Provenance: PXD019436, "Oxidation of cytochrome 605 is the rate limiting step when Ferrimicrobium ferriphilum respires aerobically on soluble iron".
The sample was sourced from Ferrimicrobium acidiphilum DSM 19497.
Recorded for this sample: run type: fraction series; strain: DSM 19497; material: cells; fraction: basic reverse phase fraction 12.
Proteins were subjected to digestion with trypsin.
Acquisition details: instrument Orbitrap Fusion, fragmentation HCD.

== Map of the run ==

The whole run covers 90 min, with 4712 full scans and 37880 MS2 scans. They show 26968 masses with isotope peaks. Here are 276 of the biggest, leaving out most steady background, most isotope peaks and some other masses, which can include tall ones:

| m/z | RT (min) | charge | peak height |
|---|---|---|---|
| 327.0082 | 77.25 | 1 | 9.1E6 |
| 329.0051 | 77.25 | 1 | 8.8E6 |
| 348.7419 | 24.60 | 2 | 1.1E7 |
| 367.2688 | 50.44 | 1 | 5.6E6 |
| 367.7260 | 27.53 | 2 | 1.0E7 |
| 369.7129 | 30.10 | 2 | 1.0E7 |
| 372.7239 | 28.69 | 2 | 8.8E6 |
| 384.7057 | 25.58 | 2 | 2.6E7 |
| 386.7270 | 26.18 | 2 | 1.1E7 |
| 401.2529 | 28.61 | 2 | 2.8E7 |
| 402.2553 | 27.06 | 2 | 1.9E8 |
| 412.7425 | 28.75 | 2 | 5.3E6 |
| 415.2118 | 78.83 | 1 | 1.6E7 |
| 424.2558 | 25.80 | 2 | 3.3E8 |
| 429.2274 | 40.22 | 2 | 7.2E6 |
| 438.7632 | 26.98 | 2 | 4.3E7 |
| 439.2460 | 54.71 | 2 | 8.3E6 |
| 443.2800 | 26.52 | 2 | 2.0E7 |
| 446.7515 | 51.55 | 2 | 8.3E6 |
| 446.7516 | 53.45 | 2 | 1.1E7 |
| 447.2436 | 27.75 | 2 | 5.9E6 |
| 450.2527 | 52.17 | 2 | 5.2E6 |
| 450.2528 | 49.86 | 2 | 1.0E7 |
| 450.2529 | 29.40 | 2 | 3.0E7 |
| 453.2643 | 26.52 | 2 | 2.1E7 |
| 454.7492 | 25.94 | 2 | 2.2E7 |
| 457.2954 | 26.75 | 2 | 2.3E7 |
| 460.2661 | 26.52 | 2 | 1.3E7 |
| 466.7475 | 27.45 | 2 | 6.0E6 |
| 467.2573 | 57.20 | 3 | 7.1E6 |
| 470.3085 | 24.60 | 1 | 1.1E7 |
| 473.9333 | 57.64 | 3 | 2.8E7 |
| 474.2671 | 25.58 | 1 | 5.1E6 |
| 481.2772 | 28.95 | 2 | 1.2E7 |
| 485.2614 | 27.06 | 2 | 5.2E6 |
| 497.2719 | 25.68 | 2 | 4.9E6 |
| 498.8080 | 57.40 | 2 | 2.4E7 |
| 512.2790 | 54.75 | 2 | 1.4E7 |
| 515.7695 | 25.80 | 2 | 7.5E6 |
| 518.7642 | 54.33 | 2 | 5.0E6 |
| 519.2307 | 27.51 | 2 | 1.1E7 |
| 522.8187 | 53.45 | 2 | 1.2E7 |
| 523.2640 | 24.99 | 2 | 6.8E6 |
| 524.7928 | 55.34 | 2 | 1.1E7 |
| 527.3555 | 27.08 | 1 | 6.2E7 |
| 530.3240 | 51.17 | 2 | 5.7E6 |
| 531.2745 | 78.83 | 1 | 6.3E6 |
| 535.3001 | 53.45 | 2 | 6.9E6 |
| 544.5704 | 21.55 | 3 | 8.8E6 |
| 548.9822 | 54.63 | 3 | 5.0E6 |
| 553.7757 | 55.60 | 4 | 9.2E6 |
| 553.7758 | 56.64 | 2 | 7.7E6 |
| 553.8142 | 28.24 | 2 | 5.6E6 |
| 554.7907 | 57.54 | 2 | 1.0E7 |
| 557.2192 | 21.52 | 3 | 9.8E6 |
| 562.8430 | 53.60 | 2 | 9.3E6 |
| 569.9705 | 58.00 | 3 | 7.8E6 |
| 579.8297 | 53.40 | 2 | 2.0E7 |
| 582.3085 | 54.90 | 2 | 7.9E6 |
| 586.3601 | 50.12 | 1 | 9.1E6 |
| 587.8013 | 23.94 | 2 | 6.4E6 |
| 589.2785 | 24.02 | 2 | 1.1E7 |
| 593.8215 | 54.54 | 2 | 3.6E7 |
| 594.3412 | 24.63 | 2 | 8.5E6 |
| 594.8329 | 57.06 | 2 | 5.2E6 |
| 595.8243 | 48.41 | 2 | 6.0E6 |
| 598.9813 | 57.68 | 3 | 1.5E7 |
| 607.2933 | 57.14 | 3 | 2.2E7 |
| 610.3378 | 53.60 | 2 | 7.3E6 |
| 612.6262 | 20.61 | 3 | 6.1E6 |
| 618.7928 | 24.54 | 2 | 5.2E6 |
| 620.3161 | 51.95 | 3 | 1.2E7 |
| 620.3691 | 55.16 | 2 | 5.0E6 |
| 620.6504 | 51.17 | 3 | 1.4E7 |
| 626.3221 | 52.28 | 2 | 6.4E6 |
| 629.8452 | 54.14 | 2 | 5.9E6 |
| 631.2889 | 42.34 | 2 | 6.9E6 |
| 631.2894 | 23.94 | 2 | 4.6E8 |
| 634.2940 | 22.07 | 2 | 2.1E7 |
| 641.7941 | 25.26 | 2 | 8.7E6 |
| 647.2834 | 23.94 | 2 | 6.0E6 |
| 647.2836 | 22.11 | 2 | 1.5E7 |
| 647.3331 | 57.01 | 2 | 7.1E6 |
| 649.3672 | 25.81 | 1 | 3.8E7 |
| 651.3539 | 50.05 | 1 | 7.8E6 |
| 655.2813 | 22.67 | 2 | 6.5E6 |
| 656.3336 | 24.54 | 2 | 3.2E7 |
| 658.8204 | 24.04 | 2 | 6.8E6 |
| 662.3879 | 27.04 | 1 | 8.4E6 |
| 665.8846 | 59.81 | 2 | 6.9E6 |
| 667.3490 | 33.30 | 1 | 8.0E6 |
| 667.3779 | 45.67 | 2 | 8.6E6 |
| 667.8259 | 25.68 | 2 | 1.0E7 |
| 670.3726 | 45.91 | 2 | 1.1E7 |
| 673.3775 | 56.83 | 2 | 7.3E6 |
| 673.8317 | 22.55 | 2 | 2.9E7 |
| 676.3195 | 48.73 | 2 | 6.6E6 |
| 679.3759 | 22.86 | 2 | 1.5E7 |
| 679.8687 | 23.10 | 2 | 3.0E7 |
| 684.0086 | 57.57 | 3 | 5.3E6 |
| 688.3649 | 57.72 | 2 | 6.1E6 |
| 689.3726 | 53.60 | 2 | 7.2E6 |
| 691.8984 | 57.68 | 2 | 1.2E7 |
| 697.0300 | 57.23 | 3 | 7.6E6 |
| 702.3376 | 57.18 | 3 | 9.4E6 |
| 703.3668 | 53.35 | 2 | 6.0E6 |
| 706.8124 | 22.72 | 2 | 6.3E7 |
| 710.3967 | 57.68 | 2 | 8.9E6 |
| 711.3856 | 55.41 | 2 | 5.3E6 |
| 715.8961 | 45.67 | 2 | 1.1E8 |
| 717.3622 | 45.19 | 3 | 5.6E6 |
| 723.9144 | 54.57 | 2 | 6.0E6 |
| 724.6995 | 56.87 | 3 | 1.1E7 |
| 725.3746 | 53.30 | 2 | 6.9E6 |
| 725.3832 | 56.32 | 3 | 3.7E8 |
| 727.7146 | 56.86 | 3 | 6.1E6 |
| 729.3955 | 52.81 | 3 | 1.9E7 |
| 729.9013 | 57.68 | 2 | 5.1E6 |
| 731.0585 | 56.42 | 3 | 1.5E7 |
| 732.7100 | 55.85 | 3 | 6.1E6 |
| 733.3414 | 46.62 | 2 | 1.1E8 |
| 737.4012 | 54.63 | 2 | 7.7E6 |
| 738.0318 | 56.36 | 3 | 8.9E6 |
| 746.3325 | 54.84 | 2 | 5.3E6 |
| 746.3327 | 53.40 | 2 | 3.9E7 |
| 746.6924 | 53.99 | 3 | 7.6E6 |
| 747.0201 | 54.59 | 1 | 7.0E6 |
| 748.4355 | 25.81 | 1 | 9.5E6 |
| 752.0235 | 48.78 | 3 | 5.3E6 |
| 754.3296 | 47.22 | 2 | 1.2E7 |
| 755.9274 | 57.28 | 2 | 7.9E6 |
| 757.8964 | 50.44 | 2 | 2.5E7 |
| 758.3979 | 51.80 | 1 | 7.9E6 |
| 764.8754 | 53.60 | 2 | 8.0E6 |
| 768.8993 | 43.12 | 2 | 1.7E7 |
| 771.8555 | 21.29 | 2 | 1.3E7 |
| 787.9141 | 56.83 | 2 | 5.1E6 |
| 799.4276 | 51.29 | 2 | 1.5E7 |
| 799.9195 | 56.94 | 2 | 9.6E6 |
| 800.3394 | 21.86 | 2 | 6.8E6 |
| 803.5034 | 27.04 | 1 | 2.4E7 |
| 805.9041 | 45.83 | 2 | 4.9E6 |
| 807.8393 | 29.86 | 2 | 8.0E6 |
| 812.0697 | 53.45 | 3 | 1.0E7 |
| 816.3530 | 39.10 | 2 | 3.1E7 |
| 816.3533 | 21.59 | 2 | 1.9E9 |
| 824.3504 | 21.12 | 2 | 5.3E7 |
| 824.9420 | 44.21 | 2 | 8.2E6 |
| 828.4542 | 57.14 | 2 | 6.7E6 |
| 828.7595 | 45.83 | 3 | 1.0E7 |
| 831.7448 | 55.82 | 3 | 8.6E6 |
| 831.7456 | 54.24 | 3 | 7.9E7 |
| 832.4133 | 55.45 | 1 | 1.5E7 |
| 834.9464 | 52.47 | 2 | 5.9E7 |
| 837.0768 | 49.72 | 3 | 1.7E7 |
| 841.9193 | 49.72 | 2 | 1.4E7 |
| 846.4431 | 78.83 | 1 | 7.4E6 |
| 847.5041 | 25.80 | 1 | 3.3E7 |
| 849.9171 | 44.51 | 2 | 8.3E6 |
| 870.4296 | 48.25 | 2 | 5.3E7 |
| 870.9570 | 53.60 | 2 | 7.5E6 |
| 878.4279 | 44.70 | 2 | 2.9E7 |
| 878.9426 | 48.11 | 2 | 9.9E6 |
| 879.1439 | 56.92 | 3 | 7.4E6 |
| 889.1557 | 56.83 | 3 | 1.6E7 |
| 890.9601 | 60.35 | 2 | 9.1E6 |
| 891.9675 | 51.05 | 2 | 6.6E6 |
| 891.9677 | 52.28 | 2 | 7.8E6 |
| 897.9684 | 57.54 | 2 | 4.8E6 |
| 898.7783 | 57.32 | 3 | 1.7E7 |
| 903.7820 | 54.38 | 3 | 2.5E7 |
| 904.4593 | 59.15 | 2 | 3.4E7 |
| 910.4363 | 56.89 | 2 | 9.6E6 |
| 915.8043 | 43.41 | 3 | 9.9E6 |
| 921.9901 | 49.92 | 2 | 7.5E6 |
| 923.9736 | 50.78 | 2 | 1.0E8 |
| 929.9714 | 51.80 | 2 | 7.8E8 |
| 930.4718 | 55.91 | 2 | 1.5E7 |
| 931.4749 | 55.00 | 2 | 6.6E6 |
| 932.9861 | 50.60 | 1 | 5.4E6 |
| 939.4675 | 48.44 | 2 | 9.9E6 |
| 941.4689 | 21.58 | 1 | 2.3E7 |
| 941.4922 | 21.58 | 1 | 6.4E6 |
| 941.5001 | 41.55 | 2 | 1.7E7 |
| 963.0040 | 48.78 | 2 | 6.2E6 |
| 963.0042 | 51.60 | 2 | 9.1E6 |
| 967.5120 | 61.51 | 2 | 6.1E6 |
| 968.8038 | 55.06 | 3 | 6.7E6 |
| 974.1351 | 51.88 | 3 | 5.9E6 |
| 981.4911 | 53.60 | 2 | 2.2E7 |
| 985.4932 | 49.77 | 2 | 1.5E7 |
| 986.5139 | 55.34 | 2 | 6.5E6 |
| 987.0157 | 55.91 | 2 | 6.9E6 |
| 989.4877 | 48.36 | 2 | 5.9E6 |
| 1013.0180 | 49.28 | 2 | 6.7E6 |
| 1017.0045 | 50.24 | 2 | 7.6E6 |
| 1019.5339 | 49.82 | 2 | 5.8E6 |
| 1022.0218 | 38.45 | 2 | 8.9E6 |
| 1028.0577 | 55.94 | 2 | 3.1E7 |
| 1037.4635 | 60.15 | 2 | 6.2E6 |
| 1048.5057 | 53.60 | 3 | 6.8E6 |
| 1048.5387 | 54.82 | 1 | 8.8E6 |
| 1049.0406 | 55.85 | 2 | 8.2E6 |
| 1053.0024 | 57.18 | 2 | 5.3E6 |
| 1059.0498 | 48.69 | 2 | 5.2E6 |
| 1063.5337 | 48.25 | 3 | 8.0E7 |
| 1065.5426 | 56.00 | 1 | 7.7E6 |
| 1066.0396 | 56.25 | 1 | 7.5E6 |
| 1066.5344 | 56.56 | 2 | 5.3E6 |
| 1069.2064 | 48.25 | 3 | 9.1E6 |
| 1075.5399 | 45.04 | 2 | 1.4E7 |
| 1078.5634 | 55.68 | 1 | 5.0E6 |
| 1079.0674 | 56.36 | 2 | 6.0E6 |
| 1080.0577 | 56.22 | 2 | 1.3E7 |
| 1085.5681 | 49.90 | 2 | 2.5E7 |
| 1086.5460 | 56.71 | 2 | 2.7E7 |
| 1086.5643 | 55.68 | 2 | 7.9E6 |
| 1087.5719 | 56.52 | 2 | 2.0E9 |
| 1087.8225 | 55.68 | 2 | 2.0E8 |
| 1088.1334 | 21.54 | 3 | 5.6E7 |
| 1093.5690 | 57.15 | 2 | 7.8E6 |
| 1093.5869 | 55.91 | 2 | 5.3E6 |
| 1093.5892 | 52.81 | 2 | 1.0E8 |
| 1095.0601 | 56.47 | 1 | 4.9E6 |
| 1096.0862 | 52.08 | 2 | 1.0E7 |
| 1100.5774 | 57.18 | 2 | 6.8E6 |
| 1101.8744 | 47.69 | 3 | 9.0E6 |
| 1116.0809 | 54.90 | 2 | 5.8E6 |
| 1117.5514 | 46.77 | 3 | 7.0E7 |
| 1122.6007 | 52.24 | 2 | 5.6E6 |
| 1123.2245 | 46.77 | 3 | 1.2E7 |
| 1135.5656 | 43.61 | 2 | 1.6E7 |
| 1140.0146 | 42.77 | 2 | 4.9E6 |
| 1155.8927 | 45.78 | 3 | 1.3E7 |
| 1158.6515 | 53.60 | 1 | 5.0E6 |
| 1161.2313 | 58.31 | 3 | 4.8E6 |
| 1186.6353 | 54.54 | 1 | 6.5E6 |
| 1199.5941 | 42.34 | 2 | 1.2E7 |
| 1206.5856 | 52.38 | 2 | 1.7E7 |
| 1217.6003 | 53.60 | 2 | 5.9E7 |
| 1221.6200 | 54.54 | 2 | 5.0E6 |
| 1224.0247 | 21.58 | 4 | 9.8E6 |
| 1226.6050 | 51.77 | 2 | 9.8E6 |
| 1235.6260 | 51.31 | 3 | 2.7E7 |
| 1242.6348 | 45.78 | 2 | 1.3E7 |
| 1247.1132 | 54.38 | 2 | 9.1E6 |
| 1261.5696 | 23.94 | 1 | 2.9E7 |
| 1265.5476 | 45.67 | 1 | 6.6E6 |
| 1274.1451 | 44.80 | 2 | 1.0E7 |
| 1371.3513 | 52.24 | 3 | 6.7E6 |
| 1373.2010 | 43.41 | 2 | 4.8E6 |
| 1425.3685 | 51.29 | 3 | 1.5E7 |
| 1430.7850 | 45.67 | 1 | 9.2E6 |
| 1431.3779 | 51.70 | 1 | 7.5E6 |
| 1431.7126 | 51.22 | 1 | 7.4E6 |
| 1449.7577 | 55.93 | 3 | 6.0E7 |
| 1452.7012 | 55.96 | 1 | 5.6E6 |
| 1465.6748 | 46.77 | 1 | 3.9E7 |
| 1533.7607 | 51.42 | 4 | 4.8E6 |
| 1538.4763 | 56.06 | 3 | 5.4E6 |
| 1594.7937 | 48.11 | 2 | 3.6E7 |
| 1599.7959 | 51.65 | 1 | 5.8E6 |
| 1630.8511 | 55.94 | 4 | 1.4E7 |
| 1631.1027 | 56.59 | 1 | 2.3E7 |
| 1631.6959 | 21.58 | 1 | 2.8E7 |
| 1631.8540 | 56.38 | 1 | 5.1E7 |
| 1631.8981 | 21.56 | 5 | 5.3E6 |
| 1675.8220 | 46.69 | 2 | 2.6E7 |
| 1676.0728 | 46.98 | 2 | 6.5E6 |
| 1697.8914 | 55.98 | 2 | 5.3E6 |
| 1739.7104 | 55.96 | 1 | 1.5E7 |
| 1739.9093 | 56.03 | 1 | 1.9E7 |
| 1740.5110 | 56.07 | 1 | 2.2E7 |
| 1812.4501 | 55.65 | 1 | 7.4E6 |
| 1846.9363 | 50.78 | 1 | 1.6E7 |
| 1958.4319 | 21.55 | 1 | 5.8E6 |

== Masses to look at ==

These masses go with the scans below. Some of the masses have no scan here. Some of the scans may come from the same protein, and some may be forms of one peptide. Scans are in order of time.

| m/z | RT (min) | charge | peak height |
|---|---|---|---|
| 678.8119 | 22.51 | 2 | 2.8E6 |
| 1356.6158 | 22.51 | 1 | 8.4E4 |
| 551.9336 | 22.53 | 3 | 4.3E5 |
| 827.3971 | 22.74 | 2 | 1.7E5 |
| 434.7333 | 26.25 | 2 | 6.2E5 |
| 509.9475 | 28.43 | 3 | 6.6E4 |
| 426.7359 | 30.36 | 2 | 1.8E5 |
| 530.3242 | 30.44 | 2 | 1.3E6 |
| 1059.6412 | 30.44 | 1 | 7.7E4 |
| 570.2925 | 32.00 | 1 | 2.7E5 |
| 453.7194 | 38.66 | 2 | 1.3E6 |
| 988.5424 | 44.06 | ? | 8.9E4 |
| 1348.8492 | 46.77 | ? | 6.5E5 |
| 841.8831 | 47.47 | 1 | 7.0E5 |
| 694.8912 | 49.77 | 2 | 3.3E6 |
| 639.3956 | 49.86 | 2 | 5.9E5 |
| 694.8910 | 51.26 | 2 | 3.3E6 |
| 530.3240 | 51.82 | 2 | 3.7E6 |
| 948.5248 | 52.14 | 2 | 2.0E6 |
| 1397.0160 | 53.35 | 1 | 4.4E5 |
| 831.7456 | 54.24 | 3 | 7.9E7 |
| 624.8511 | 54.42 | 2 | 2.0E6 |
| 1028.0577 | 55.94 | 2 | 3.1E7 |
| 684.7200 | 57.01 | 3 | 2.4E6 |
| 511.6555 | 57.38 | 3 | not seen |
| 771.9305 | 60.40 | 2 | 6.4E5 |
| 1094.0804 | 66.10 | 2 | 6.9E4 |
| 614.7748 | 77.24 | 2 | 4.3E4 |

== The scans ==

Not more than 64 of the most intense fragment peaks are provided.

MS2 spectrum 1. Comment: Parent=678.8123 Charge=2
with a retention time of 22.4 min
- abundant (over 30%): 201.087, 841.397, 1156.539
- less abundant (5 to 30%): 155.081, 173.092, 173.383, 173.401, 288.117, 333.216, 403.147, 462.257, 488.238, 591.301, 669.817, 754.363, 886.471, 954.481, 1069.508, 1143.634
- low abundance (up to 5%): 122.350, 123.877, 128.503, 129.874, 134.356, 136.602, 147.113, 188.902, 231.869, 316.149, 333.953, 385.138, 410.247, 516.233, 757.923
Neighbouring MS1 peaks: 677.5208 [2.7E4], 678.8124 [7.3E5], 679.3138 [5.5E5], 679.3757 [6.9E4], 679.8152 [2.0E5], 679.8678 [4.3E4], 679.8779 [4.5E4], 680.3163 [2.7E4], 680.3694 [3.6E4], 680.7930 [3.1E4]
Interpreted peaks: y7 at 841.397, y10 at 1156.539, b2 at 201.087, y6 at 754.363, y8 at 954.481, a2 at 173.092, y9 at 1069.508, b4 at 403.147, y5 at 591.301, a5 at 488.238, b3 at 288.117, y4 at 462.257, y3 at 333.216, b4-H2O at 385.138, b5 at 516.233, int(SDI) at 316.149, y1 at 147.113
First choice: AESDISYEESVK
Probability: 99%
Next best: none found

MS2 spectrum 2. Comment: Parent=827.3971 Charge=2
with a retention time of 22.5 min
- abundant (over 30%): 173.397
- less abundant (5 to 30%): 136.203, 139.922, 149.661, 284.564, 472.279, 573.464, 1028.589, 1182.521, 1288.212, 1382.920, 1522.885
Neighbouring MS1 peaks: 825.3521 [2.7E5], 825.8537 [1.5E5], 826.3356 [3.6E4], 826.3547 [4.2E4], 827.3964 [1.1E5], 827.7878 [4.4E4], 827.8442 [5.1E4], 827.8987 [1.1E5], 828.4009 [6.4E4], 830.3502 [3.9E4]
Interpreted peaks: y10 at 1182.521, b4 at 472.279
First choice: TLKEGVDYEVDEEK
Probability: 60%
Next best: none found

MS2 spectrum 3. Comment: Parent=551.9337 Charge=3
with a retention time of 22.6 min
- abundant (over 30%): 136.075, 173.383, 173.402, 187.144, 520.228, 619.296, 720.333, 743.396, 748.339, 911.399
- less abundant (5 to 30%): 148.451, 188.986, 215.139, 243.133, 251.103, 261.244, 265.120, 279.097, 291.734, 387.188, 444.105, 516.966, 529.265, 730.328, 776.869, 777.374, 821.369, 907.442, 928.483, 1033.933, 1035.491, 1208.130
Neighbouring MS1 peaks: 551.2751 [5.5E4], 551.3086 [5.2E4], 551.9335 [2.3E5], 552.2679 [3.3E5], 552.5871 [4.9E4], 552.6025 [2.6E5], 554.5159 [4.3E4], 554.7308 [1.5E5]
Interpreted peaks: y5 at 619.296, y6 at 748.339, b7 at 743.396, y12^2 at 720.333, y4 at 520.228, a2 at 187.144, imm Y at 136.075, y7 at 911.399, b2 at 215.139, b9 at 1035.491, y6-H2O at 730.328, int(DY-CO) at 251.103, y13^2 M+1 at 777.374, y13^2 at 776.869, y3-H2O at 387.188, int(DY) at 279.097
First choice: TLKEGVDYEVDEEK
Probability: 90%
Next best: none found

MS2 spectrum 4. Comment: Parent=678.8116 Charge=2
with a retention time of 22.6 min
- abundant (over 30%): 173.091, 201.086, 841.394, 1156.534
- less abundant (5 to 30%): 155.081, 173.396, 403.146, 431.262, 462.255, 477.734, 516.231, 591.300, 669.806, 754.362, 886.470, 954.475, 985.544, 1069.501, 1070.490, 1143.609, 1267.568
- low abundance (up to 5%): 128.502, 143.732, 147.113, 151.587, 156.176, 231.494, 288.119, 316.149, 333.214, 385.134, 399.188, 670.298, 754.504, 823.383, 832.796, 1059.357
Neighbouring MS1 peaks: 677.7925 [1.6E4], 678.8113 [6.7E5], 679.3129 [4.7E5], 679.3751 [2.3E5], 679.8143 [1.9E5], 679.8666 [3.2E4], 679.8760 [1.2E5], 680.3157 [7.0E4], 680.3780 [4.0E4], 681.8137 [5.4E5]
The same precursor as scan 1 and at about the same time. Recurring here: that scan's y3, y4, y5, y6, y7, y8, y9 and y10.
Interpreted peaks: y7 at 841.394, y10 at 1156.534, b2 at 201.086, a2 at 173.091, y8 at 954.475, y9 at 1069.501, y6 at 754.362, b4 at 403.146, parent-H2O^2 at 669.806, y5 at 591.300, y4 at 462.255, b5 at 516.231, y11-H2O at 1267.568, int(SDI) at 316.149, b3 at 288.119, y7-H2O at 823.383, b4-H2O at 385.134, y3 at 333.214, y1 at 147.113, parent-NH3^2 at 670.298
First choice: AESDISYEESVK
Probability: 99%
Next best: none found
Likely also present: ITGTVGNNAVLNGK [z=2] - y4 at 431.262, y9 at 886.470, y10 at 985.544, y12 at 1143.609

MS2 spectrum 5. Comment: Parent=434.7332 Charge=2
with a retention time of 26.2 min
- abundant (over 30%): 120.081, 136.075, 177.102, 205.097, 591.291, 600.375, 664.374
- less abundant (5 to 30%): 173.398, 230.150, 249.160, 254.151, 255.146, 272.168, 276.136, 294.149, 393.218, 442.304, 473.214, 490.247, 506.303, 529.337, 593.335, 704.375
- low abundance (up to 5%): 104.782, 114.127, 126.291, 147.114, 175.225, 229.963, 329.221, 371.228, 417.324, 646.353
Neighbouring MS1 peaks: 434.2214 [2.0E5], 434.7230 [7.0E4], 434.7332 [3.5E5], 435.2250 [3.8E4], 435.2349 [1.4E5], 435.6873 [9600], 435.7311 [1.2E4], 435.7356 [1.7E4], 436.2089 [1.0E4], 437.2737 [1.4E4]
Interpreted peaks: a2 at 177.102, imm F at 120.081, y6 at 664.374, y6-CH4SO at 600.375, b2 at 205.097, y2 at 294.149, y5 at 593.335, y5-CH4SO at 529.337, y3 at 393.218, y2-CH4SO at 230.150, b3 at 276.136, y4 at 506.303, y4-CH4SO at 442.304, y3-CH4SO at 329.221, int(ASLV) at 371.228, y1 at 147.114
First choice: GFASLVM[+15.9949]K
Probability: 99%
Next best: none found

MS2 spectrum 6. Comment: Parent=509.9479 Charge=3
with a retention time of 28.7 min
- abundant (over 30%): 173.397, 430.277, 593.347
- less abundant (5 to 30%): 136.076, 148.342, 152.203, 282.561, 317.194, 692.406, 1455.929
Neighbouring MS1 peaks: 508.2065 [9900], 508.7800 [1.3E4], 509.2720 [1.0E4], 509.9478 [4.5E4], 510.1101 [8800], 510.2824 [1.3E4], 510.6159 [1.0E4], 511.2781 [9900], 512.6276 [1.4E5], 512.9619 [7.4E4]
Interpreted peaks: b6 at 593.347, y4 at 430.277, b7 at 692.406, y3 at 317.194, imm Y at 136.076
First choice: GVHVVTVNEYLAAR
Probability: 90%
Next best: none found

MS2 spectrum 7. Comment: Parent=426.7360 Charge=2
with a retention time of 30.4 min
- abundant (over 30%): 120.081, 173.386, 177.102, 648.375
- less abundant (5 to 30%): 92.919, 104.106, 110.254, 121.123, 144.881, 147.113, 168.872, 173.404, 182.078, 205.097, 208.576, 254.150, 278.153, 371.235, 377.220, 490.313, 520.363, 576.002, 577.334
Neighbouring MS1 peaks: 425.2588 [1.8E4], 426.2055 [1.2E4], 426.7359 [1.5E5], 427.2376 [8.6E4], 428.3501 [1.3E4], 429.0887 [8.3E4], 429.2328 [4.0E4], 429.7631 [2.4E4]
Against scan 5, the neutral mass is about 15.99 Da lighter. Recurring here: that scan's b2 and y1. Moved by the same mass: that scan's y2 to 278.153, y3 to 377.220, y5 to 577.334, y6 to 648.375.
Interpreted peaks: a2 at 177.102, imm F at 120.081, y6 at 648.375, y2 at 278.153, b2 at 205.097, y5 at 577.334, y3 at 377.220, y1 at 147.113
First choice: GFASLVMK
Probability: 99%
Next best: none found

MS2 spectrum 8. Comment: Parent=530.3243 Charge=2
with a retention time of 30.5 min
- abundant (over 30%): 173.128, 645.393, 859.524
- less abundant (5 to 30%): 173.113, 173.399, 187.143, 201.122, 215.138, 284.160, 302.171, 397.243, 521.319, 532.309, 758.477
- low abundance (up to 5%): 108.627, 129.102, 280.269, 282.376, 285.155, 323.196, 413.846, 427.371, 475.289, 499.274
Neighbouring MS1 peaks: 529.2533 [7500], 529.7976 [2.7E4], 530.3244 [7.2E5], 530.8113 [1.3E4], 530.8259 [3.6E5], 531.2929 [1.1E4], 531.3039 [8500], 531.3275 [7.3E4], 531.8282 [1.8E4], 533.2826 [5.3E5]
Interpreted peaks: y8 at 859.524, a2 at 173.128, y6 at 645.393, y5 at 532.309, b2 at 201.122, y7 at 758.477, b3 at 302.171, int(TL-CO) at 187.143, b3-H2O at 284.160, int(TL) at 215.138, b4-H2O at 397.243, parent-H2O^2 at 521.319, y4 at 475.289, int(IGN) at 285.155, y6^2 at 323.196, y1-H2O at 129.102
First choice: TVTLIGNLTK
Probability: 99%
Next best: none found

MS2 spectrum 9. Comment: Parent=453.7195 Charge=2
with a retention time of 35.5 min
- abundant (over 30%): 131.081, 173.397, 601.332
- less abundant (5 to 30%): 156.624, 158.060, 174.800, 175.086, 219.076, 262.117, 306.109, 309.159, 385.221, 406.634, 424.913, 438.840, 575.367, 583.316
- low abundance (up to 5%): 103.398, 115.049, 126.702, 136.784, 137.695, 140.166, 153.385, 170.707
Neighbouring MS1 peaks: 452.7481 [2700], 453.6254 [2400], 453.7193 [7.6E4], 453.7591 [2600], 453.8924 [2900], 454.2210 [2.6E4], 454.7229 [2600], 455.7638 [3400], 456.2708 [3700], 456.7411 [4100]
Interpreted peaks: none made
First choice: unassigned

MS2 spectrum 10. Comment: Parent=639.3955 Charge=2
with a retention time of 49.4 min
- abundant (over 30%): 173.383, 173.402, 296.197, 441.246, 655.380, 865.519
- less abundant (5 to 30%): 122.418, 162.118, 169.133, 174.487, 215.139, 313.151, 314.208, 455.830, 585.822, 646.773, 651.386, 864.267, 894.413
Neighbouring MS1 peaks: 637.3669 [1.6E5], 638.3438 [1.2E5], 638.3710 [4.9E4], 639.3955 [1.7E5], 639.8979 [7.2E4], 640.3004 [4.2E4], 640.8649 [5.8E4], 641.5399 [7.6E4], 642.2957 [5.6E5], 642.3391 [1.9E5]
Interpreted peaks: y8 at 865.519, b3-H2O at 296.197, y6 at 655.380, int(PTNK) at 441.246, int(PIPTNK) at 651.386, b3 at 314.208, b2 at 215.139, int(PTN) at 313.151
First choice: LTVVPIPTNKPV
Probability: 90%
Next best: none found

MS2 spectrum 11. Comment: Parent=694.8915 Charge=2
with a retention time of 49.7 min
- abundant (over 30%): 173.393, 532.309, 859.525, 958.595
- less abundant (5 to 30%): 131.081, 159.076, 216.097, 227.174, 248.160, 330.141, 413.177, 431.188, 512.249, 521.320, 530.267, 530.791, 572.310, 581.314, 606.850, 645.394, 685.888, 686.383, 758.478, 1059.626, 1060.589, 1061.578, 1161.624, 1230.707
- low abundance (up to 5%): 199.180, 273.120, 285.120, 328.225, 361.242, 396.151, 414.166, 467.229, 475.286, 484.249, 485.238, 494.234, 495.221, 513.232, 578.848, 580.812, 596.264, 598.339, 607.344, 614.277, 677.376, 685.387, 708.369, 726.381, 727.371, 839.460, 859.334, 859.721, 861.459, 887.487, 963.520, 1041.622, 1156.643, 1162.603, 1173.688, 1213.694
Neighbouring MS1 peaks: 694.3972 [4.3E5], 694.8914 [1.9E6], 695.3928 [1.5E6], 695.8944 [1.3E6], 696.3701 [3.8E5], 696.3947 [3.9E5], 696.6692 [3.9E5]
Compared with scan 8, this peptide measures about 329.13 Da heavier. Recurring here: that scan's y4, y5, y6, y7 and y8.
Interpreted peaks: y8 at 859.525, y9 at 958.595, y5 at 532.309, y6 at 645.394, y7 at 758.478, parent-NH3^2 at 686.383, parent-H2O^2 at 685.888, b2 at 159.076, y12 at 1230.707, b5-H2O at 413.177, b5 at 431.188, int(LI) at 227.174, b6-H2O at 512.249, b4 at 330.141, y10-H2O^2 at 521.320, b3 at 216.097, a2 at 131.081, y12-H2O^2 at 606.850, y2 at 248.160, y12-NH3 at 1213.694, int(LI-CO) at 199.180, b6-NH3 at 513.232, y12-NH3^2 at 607.344, int(GNT) at 273.120, y4 at 475.286, int(TLI) at 328.225, b8-NH3 at 727.371, b9-H2O at 839.460, b5-NH3 at 414.166, b7-NH3 at 614.277, y11 at 1173.688, b8-H2O at 726.381, y10-H2O at 1041.622, y3 at 361.242, y11-NH3 at 1156.643
First choice: SAGNTVTLIGNLTK
Probability: 99%
Next best: none found

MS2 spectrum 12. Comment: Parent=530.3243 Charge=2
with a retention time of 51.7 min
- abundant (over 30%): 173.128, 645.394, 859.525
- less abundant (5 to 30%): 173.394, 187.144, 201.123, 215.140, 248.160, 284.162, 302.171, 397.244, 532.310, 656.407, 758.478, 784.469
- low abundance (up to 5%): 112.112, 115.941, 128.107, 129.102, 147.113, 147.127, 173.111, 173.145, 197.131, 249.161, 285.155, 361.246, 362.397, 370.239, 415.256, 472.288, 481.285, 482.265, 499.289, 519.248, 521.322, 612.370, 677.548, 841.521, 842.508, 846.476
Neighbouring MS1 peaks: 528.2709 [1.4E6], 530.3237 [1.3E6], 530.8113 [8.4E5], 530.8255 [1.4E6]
Same precursor as scan 8, but 21 min later. Shared peaks include that scan's b2, b3, y5, y6, y7 and y8.
Interpreted peaks: y8 at 859.525, a2 at 173.128, y6 at 645.394, y5 at 532.310, b2 at 201.123, y7 at 758.478, int(TL-CO) at 187.144, b3 at 302.171, b3-H2O at 284.162, int(TL) at 215.140, b4-H2O at 397.244, y2 at 248.160, parent-H2O^2 at 521.322, int(IGN) at 285.155, b4 at 415.256, y8-H2O at 841.521, y1-H2O at 129.102, y1 at 147.113, int(TL-H2O) at 197.131, y3 at 361.246
First choice: TVTLIGNLTK
Probability: 99%
Next best: none found

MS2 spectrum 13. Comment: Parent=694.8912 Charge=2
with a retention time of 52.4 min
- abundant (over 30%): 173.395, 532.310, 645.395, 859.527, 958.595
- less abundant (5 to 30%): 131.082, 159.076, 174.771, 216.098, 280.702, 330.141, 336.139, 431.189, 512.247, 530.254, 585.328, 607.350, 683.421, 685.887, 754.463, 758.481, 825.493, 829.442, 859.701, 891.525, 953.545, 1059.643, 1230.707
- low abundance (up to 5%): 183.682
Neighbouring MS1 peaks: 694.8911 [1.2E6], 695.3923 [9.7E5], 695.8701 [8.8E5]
The same precursor as scan 11, but 3 min later. The peaks in common include scan 11's b4, b5, y5, y6, y7, y8, y9 and y12.
Interpreted peaks: y8 at 859.527, y9 at 958.595, y5 at 532.310, y6 at 645.395, parent-H2O^2 at 685.887, y10 at 1059.643, y7 at 758.481, y12-NH3^2 at 607.350, b3 at 216.098, b2 at 159.076, y12 at 1230.707, b5 at 431.189, b6-H2O at 512.247, a2 at 131.082, b4 at 330.141, b6 at 530.254
First choice: SAGNTVTLIGNLTK
Probability: 99%
Next best: none found

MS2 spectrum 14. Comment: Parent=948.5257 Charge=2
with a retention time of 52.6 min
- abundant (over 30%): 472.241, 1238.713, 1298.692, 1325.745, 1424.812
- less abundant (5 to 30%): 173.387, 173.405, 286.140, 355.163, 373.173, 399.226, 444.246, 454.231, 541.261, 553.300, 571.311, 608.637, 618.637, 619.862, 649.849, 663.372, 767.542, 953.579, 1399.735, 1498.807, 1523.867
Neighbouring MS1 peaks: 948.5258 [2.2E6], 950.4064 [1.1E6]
Interpreted peaks: y13 at 1238.713, y14 at 1325.745, b5 at 472.241, y15 at 1424.812, b4 at 373.173, y10 at 953.579, b6 at 571.311, int(GVE) at 286.140, a5 at 444.246, y14^2 at 663.372, b6-H2O at 553.300, y13^2 at 619.862, b5-H2O at 454.231, int(TSPL) at 399.226, b4-H2O at 355.163
First choice: SGVEVVSPTSPLGQALVGAK
Probability: 90%
Next best: none found

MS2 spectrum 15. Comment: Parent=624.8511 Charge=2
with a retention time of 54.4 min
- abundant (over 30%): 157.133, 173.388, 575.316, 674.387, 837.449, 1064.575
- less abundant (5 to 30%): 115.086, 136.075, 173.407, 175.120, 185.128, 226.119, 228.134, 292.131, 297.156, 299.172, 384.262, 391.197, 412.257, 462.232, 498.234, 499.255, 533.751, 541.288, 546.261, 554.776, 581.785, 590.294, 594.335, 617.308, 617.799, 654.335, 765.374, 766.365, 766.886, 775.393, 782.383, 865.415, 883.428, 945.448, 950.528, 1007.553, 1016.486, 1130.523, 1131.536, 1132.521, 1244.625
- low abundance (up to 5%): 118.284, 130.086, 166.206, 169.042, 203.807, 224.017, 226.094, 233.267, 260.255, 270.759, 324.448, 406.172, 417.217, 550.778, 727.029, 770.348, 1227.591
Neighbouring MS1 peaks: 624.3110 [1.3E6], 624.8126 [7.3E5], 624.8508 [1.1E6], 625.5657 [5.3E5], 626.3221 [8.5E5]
Interpreted peaks: y10 at 1064.575, y7 at 837.449, b7 at 674.387, a2 at 157.133, b6 at 575.316, imm Y at 136.075, y4 at 462.232, b4 at 299.172, b2 at 185.128, y9 at 1007.553, a5 at 384.262, y8 at 950.528, y3 at 391.197, b5 at 412.257, int(LGG) at 228.134, y1 at 175.120
First choice: ALGGLYVIASER
Probability: 99%
Next best: none found

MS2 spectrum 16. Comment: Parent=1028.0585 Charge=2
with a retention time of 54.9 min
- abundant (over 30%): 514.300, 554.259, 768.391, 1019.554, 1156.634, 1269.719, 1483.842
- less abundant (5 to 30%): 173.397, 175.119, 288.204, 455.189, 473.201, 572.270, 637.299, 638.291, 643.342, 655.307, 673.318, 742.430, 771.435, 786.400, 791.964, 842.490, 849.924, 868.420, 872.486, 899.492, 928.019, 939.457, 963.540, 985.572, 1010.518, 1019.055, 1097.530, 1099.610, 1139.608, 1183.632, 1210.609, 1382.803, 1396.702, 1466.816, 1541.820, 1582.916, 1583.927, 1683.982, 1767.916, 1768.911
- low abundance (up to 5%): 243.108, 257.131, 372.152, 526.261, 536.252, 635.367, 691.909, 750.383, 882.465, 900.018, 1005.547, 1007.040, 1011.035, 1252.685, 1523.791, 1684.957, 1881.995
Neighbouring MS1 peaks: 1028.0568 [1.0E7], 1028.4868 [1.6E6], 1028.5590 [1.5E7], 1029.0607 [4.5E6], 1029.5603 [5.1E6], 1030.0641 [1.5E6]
Interpreted peaks: y10 at 1156.634, y13 at 1483.842, y11 at 1269.719, y4 at 514.300, parent-NH3^2 at 1019.554, b8-H2O at 768.391, b6-H2O at 554.259, b5 at 473.201, b15 at 1541.820, y12 at 1382.803, parent-H2O^2 at 1019.055, b5-H2O at 455.189, b7-H2O at 655.307, y7 at 872.486, y5 at 643.342, b7 at 673.318, y2 at 288.204, y9 at 1099.610, b9 at 899.492, b6 at 572.270, y14 M+1 at 1583.927, y14 at 1582.916, y6 at 771.435, y13^2 at 742.430, b17 M+1 at 1768.911, b8 at 786.400, b12 at 1183.632, y17^2 at 928.019, y8 at 985.572, b17 at 1767.916, y10-NH3 at 1139.608, y14^2 at 791.964, y15^2 at 842.490, y18^2 at 963.540, y1 at 175.119, y13-NH3 at 1466.816, y15 at 1683.982, y11-NH3 at 1252.685, y12^2 at 691.909, b4 at 372.152, y11^2 at 635.367, b9-NH3 at 882.465, int(AGN) at 243.108
First choice: [+42.0106]-SAGNTVTLIGNLTKEPELR
Probability: 99%
Next best: none found

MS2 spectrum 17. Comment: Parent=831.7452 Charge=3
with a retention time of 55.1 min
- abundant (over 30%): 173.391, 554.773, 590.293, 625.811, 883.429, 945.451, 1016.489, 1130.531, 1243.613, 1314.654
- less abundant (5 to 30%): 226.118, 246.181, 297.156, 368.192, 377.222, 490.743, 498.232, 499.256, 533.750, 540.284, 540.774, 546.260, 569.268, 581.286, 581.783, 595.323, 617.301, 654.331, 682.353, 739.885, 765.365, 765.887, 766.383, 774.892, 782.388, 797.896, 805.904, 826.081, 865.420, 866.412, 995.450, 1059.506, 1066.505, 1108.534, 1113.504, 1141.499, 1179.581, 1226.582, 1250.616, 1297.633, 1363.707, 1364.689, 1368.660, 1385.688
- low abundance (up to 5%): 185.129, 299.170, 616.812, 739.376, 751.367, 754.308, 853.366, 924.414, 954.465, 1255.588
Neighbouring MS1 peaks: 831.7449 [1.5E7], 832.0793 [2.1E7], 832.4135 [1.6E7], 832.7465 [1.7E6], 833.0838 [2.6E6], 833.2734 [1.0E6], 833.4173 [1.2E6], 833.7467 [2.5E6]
Interpreted peaks: none made
First choice: not identified

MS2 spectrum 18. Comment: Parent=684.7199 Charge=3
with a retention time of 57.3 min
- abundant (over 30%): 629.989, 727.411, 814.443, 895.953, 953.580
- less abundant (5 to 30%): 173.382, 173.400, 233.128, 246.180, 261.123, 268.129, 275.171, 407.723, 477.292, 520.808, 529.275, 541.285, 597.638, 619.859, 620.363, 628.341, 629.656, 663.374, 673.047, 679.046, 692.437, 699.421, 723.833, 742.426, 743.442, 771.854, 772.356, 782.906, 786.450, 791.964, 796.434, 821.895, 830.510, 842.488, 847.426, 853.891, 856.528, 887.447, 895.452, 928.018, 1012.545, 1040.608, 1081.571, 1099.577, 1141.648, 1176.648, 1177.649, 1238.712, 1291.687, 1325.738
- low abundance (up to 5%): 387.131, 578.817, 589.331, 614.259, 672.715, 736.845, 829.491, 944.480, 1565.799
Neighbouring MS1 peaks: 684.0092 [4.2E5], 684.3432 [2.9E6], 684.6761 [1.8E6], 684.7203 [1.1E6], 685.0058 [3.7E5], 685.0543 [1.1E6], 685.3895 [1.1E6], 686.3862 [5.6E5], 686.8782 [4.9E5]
Compared with scan 14, this peptide measures about 156.10 Da heavier. Recurring here: that scan's y10, y13, y13^2, y14 and y14^2. Moved by the same mass: that scan's b4 to 529.275 (b5 here), b5 to 628.341 (b6 here), b6 to 727.411 (b7 here).
Interpreted peaks: b8 at 814.443, y10 at 953.580, b7 at 727.411, y10^2 at 477.292, y8 at 743.442, b11 at 1099.577, b6 at 628.341, y11 at 1040.608, y13^2 M+1 at 620.363, y13 at 1238.712, y13^2 at 619.859, b10 at 1012.545, y9 at 856.528, y11^2 at 520.808, y14^2 at 663.374, b13-H2O at 1291.687, b8-H2O at 796.434, b8^2 at 407.723, b5 at 529.275, b11-H2O at 1081.571, y3 at 275.171, parent-NH3^3 at 679.046, y14 at 1325.738, b11-H2O^2 at 541.285, y12 at 1141.648, a8 at 786.450
First choice: RSGVEVVSPTSPLGQALVGAK
Probability: 99%
Next best: none found

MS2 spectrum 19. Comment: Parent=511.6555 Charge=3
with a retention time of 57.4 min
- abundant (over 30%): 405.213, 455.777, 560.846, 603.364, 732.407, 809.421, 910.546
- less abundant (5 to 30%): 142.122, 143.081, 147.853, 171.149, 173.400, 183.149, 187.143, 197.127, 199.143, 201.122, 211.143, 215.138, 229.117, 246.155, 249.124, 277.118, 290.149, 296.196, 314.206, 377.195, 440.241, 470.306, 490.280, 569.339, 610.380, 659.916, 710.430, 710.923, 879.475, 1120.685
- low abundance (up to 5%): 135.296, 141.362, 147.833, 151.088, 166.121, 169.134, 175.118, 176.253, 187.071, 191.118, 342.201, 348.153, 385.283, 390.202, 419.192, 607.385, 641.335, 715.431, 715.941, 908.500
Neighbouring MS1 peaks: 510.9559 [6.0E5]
Compared with scan 10, this peptide measures about 255.17 Da heavier. Shared peaks include scan 10's b2 and b3. Moved by the same mass: that scan's y6 to 910.546 (y8 here), y8 to 1120.685 (y10 here).
Interpreted peaks: y8^2 at 455.777, y10^2 at 560.846, y8 at 910.546, a2 at 187.143, y11^2 at 610.380, b3-H2O at 296.196, y10 at 1120.685, b2 at 215.138, int(PI-CO) at 183.149, y12^2 at 659.916, y13^2 at 710.430, b2-H2O at 197.127, int(PI) at 211.143, y4 at 470.306, int(TV) at 201.122, int(VV-CO) at 171.149, b3 at 314.206, int(VV) at 199.143, y1 at 175.118
First choice: LTVVPIPTNKPVVR
Probability: 99%
Next best: none found

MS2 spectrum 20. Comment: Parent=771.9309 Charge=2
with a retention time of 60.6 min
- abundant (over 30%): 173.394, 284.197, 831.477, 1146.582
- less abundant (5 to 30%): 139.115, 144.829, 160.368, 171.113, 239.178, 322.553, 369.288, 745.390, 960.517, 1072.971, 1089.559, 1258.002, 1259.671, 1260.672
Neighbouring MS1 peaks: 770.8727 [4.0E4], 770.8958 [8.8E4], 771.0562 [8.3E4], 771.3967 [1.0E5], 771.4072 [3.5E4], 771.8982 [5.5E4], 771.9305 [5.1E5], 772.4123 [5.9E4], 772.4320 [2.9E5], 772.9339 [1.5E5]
Interpreted peaks: y10 at 1146.582, y7 at 831.477, b3 at 284.197, y8 at 960.517, y9 at 1089.559, y11 at 1259.671, b2 at 171.113
First choice: LGLIGQ[+0.9840]EPLFEIGR
Probability: 90%
Next best: none found

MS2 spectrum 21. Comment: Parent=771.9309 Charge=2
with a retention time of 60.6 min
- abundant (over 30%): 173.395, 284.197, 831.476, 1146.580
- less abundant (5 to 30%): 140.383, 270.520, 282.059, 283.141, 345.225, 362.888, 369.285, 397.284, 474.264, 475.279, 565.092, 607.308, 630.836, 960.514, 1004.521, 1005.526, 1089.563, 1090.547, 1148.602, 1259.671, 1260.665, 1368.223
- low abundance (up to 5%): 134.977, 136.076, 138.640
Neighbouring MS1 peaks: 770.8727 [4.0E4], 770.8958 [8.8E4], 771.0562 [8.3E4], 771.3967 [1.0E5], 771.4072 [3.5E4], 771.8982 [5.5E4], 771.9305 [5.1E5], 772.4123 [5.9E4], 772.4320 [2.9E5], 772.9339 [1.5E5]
The same precursor as scan 20 and at about the same time. Recurring here: scan 20's b3, y7, y8, y9, y10 and y11.
Interpreted peaks: y10 at 1146.580, y7 at 831.476, b3 at 284.197, y8 at 960.514, y11 M+1 at 1260.665, y11 at 1259.671, y9 at 1089.563, a4 at 369.285, y4 at 474.264, b4 at 397.284, y3 at 345.225
First choice: LGLIGQ[+0.9840]EPLFEIGR
Probability: 99%
Next best: none found

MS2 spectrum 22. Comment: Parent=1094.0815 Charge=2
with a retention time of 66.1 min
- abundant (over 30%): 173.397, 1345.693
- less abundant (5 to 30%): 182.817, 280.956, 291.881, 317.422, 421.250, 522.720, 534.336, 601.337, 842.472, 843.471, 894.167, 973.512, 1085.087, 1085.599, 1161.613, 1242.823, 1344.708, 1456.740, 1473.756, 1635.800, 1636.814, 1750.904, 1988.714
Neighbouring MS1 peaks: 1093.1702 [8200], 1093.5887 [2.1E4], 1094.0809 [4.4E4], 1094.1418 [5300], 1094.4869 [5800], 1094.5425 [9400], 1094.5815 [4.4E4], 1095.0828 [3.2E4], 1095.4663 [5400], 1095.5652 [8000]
Interpreted peaks: none made
First choice: no peptide assigned

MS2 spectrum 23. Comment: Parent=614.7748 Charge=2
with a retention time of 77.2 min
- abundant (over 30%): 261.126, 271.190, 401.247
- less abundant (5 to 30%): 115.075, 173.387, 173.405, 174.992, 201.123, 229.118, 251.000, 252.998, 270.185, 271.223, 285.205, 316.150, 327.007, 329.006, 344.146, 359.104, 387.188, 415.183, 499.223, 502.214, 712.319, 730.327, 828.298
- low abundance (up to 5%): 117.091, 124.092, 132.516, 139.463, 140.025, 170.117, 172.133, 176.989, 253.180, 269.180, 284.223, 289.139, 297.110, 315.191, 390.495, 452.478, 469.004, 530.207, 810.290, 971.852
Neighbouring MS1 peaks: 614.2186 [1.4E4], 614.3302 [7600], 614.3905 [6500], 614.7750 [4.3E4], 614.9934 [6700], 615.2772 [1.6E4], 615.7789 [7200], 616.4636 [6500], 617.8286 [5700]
Interpreted peaks: none made
First choice: not identified

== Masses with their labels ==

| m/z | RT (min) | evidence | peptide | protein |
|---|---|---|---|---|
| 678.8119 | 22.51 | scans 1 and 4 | AESDISYEESVK | rocA2 |
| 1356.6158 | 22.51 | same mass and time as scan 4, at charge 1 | AESDISYEESVK | rocA2 |
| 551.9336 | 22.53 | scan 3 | TLKEGVDYEVDEEK | secA |
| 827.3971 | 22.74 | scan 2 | TLKEGVDYEVDEEK (uncertain) | secA, if the peptide is right |
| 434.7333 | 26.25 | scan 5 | GFASLVM[+15.9949]K | rocA2 |
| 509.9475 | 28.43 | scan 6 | GVHVVTVNEYLAAR | secA |
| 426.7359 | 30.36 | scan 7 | GFASLVMK | rocA2 |
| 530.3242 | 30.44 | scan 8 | TVTLIGNLTK | ssb |
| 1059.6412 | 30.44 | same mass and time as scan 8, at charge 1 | TVTLIGNLTK | ssb |
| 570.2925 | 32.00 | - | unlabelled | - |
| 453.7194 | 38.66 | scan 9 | unlabelled | - |
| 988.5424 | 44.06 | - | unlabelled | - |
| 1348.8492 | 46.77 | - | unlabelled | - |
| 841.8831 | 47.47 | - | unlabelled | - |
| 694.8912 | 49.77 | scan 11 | SAGNTVTLIGNLTK | ssb |
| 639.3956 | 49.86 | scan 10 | LTVVPIPTNKPV | secA |
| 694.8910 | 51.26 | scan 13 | SAGNTVTLIGNLTK | ssb |
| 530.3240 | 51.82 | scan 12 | TVTLIGNLTK | ssb |
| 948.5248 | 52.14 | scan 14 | SGVEVVSPTSPLGQALVGAK | greA |
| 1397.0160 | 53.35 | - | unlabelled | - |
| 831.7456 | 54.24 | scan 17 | unlabelled | - |
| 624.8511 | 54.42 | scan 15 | ALGGLYVIASER | secA |
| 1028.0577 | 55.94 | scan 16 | [+42.0106]-SAGNTVTLIGNLTKEPELR | ssb |
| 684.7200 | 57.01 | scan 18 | RSGVEVVSPTSPLGQALVGAK | greA |
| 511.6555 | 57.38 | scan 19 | LTVVPIPTNKPVVR | secA |
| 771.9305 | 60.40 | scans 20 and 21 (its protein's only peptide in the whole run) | LGLIGQ[+0.9840]EPLFEIGR | mazF9 (rests on one peptide) |
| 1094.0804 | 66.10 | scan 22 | unlabelled | - |
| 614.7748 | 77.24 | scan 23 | unlabelled | - |

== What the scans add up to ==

- Scans 1, 4, 5 and 7: 2 peptides of L-glutamate gamma-semialdehyde dehydrogenase (rocA2, A0A0D8FUP3). These scans cover residues 37-44 and 327-338 of its 984 residues.
- Scans 3, 6, 10, 15 and 19: 5 peptides of Protein translocase subunit SecA (secA, A0A0D8FVV7). These scans cover residues 123-136, 244-257, 388-401 and 544-555 of its 912 residues. Scan 2 may belong here too.
- Scans 8, 11, 12, 13 and 16: 3 peptides of Single-stranded DNA-binding protein (ssb, A0A0D8FW67). These scans cover residues 2-20 of its 156 residues.
- Scans 14 and 18: 2 peptides of Transcription elongation factor GreA (greA, A0A0D8FW35). These scans cover residues 116-136 of its 160 residues.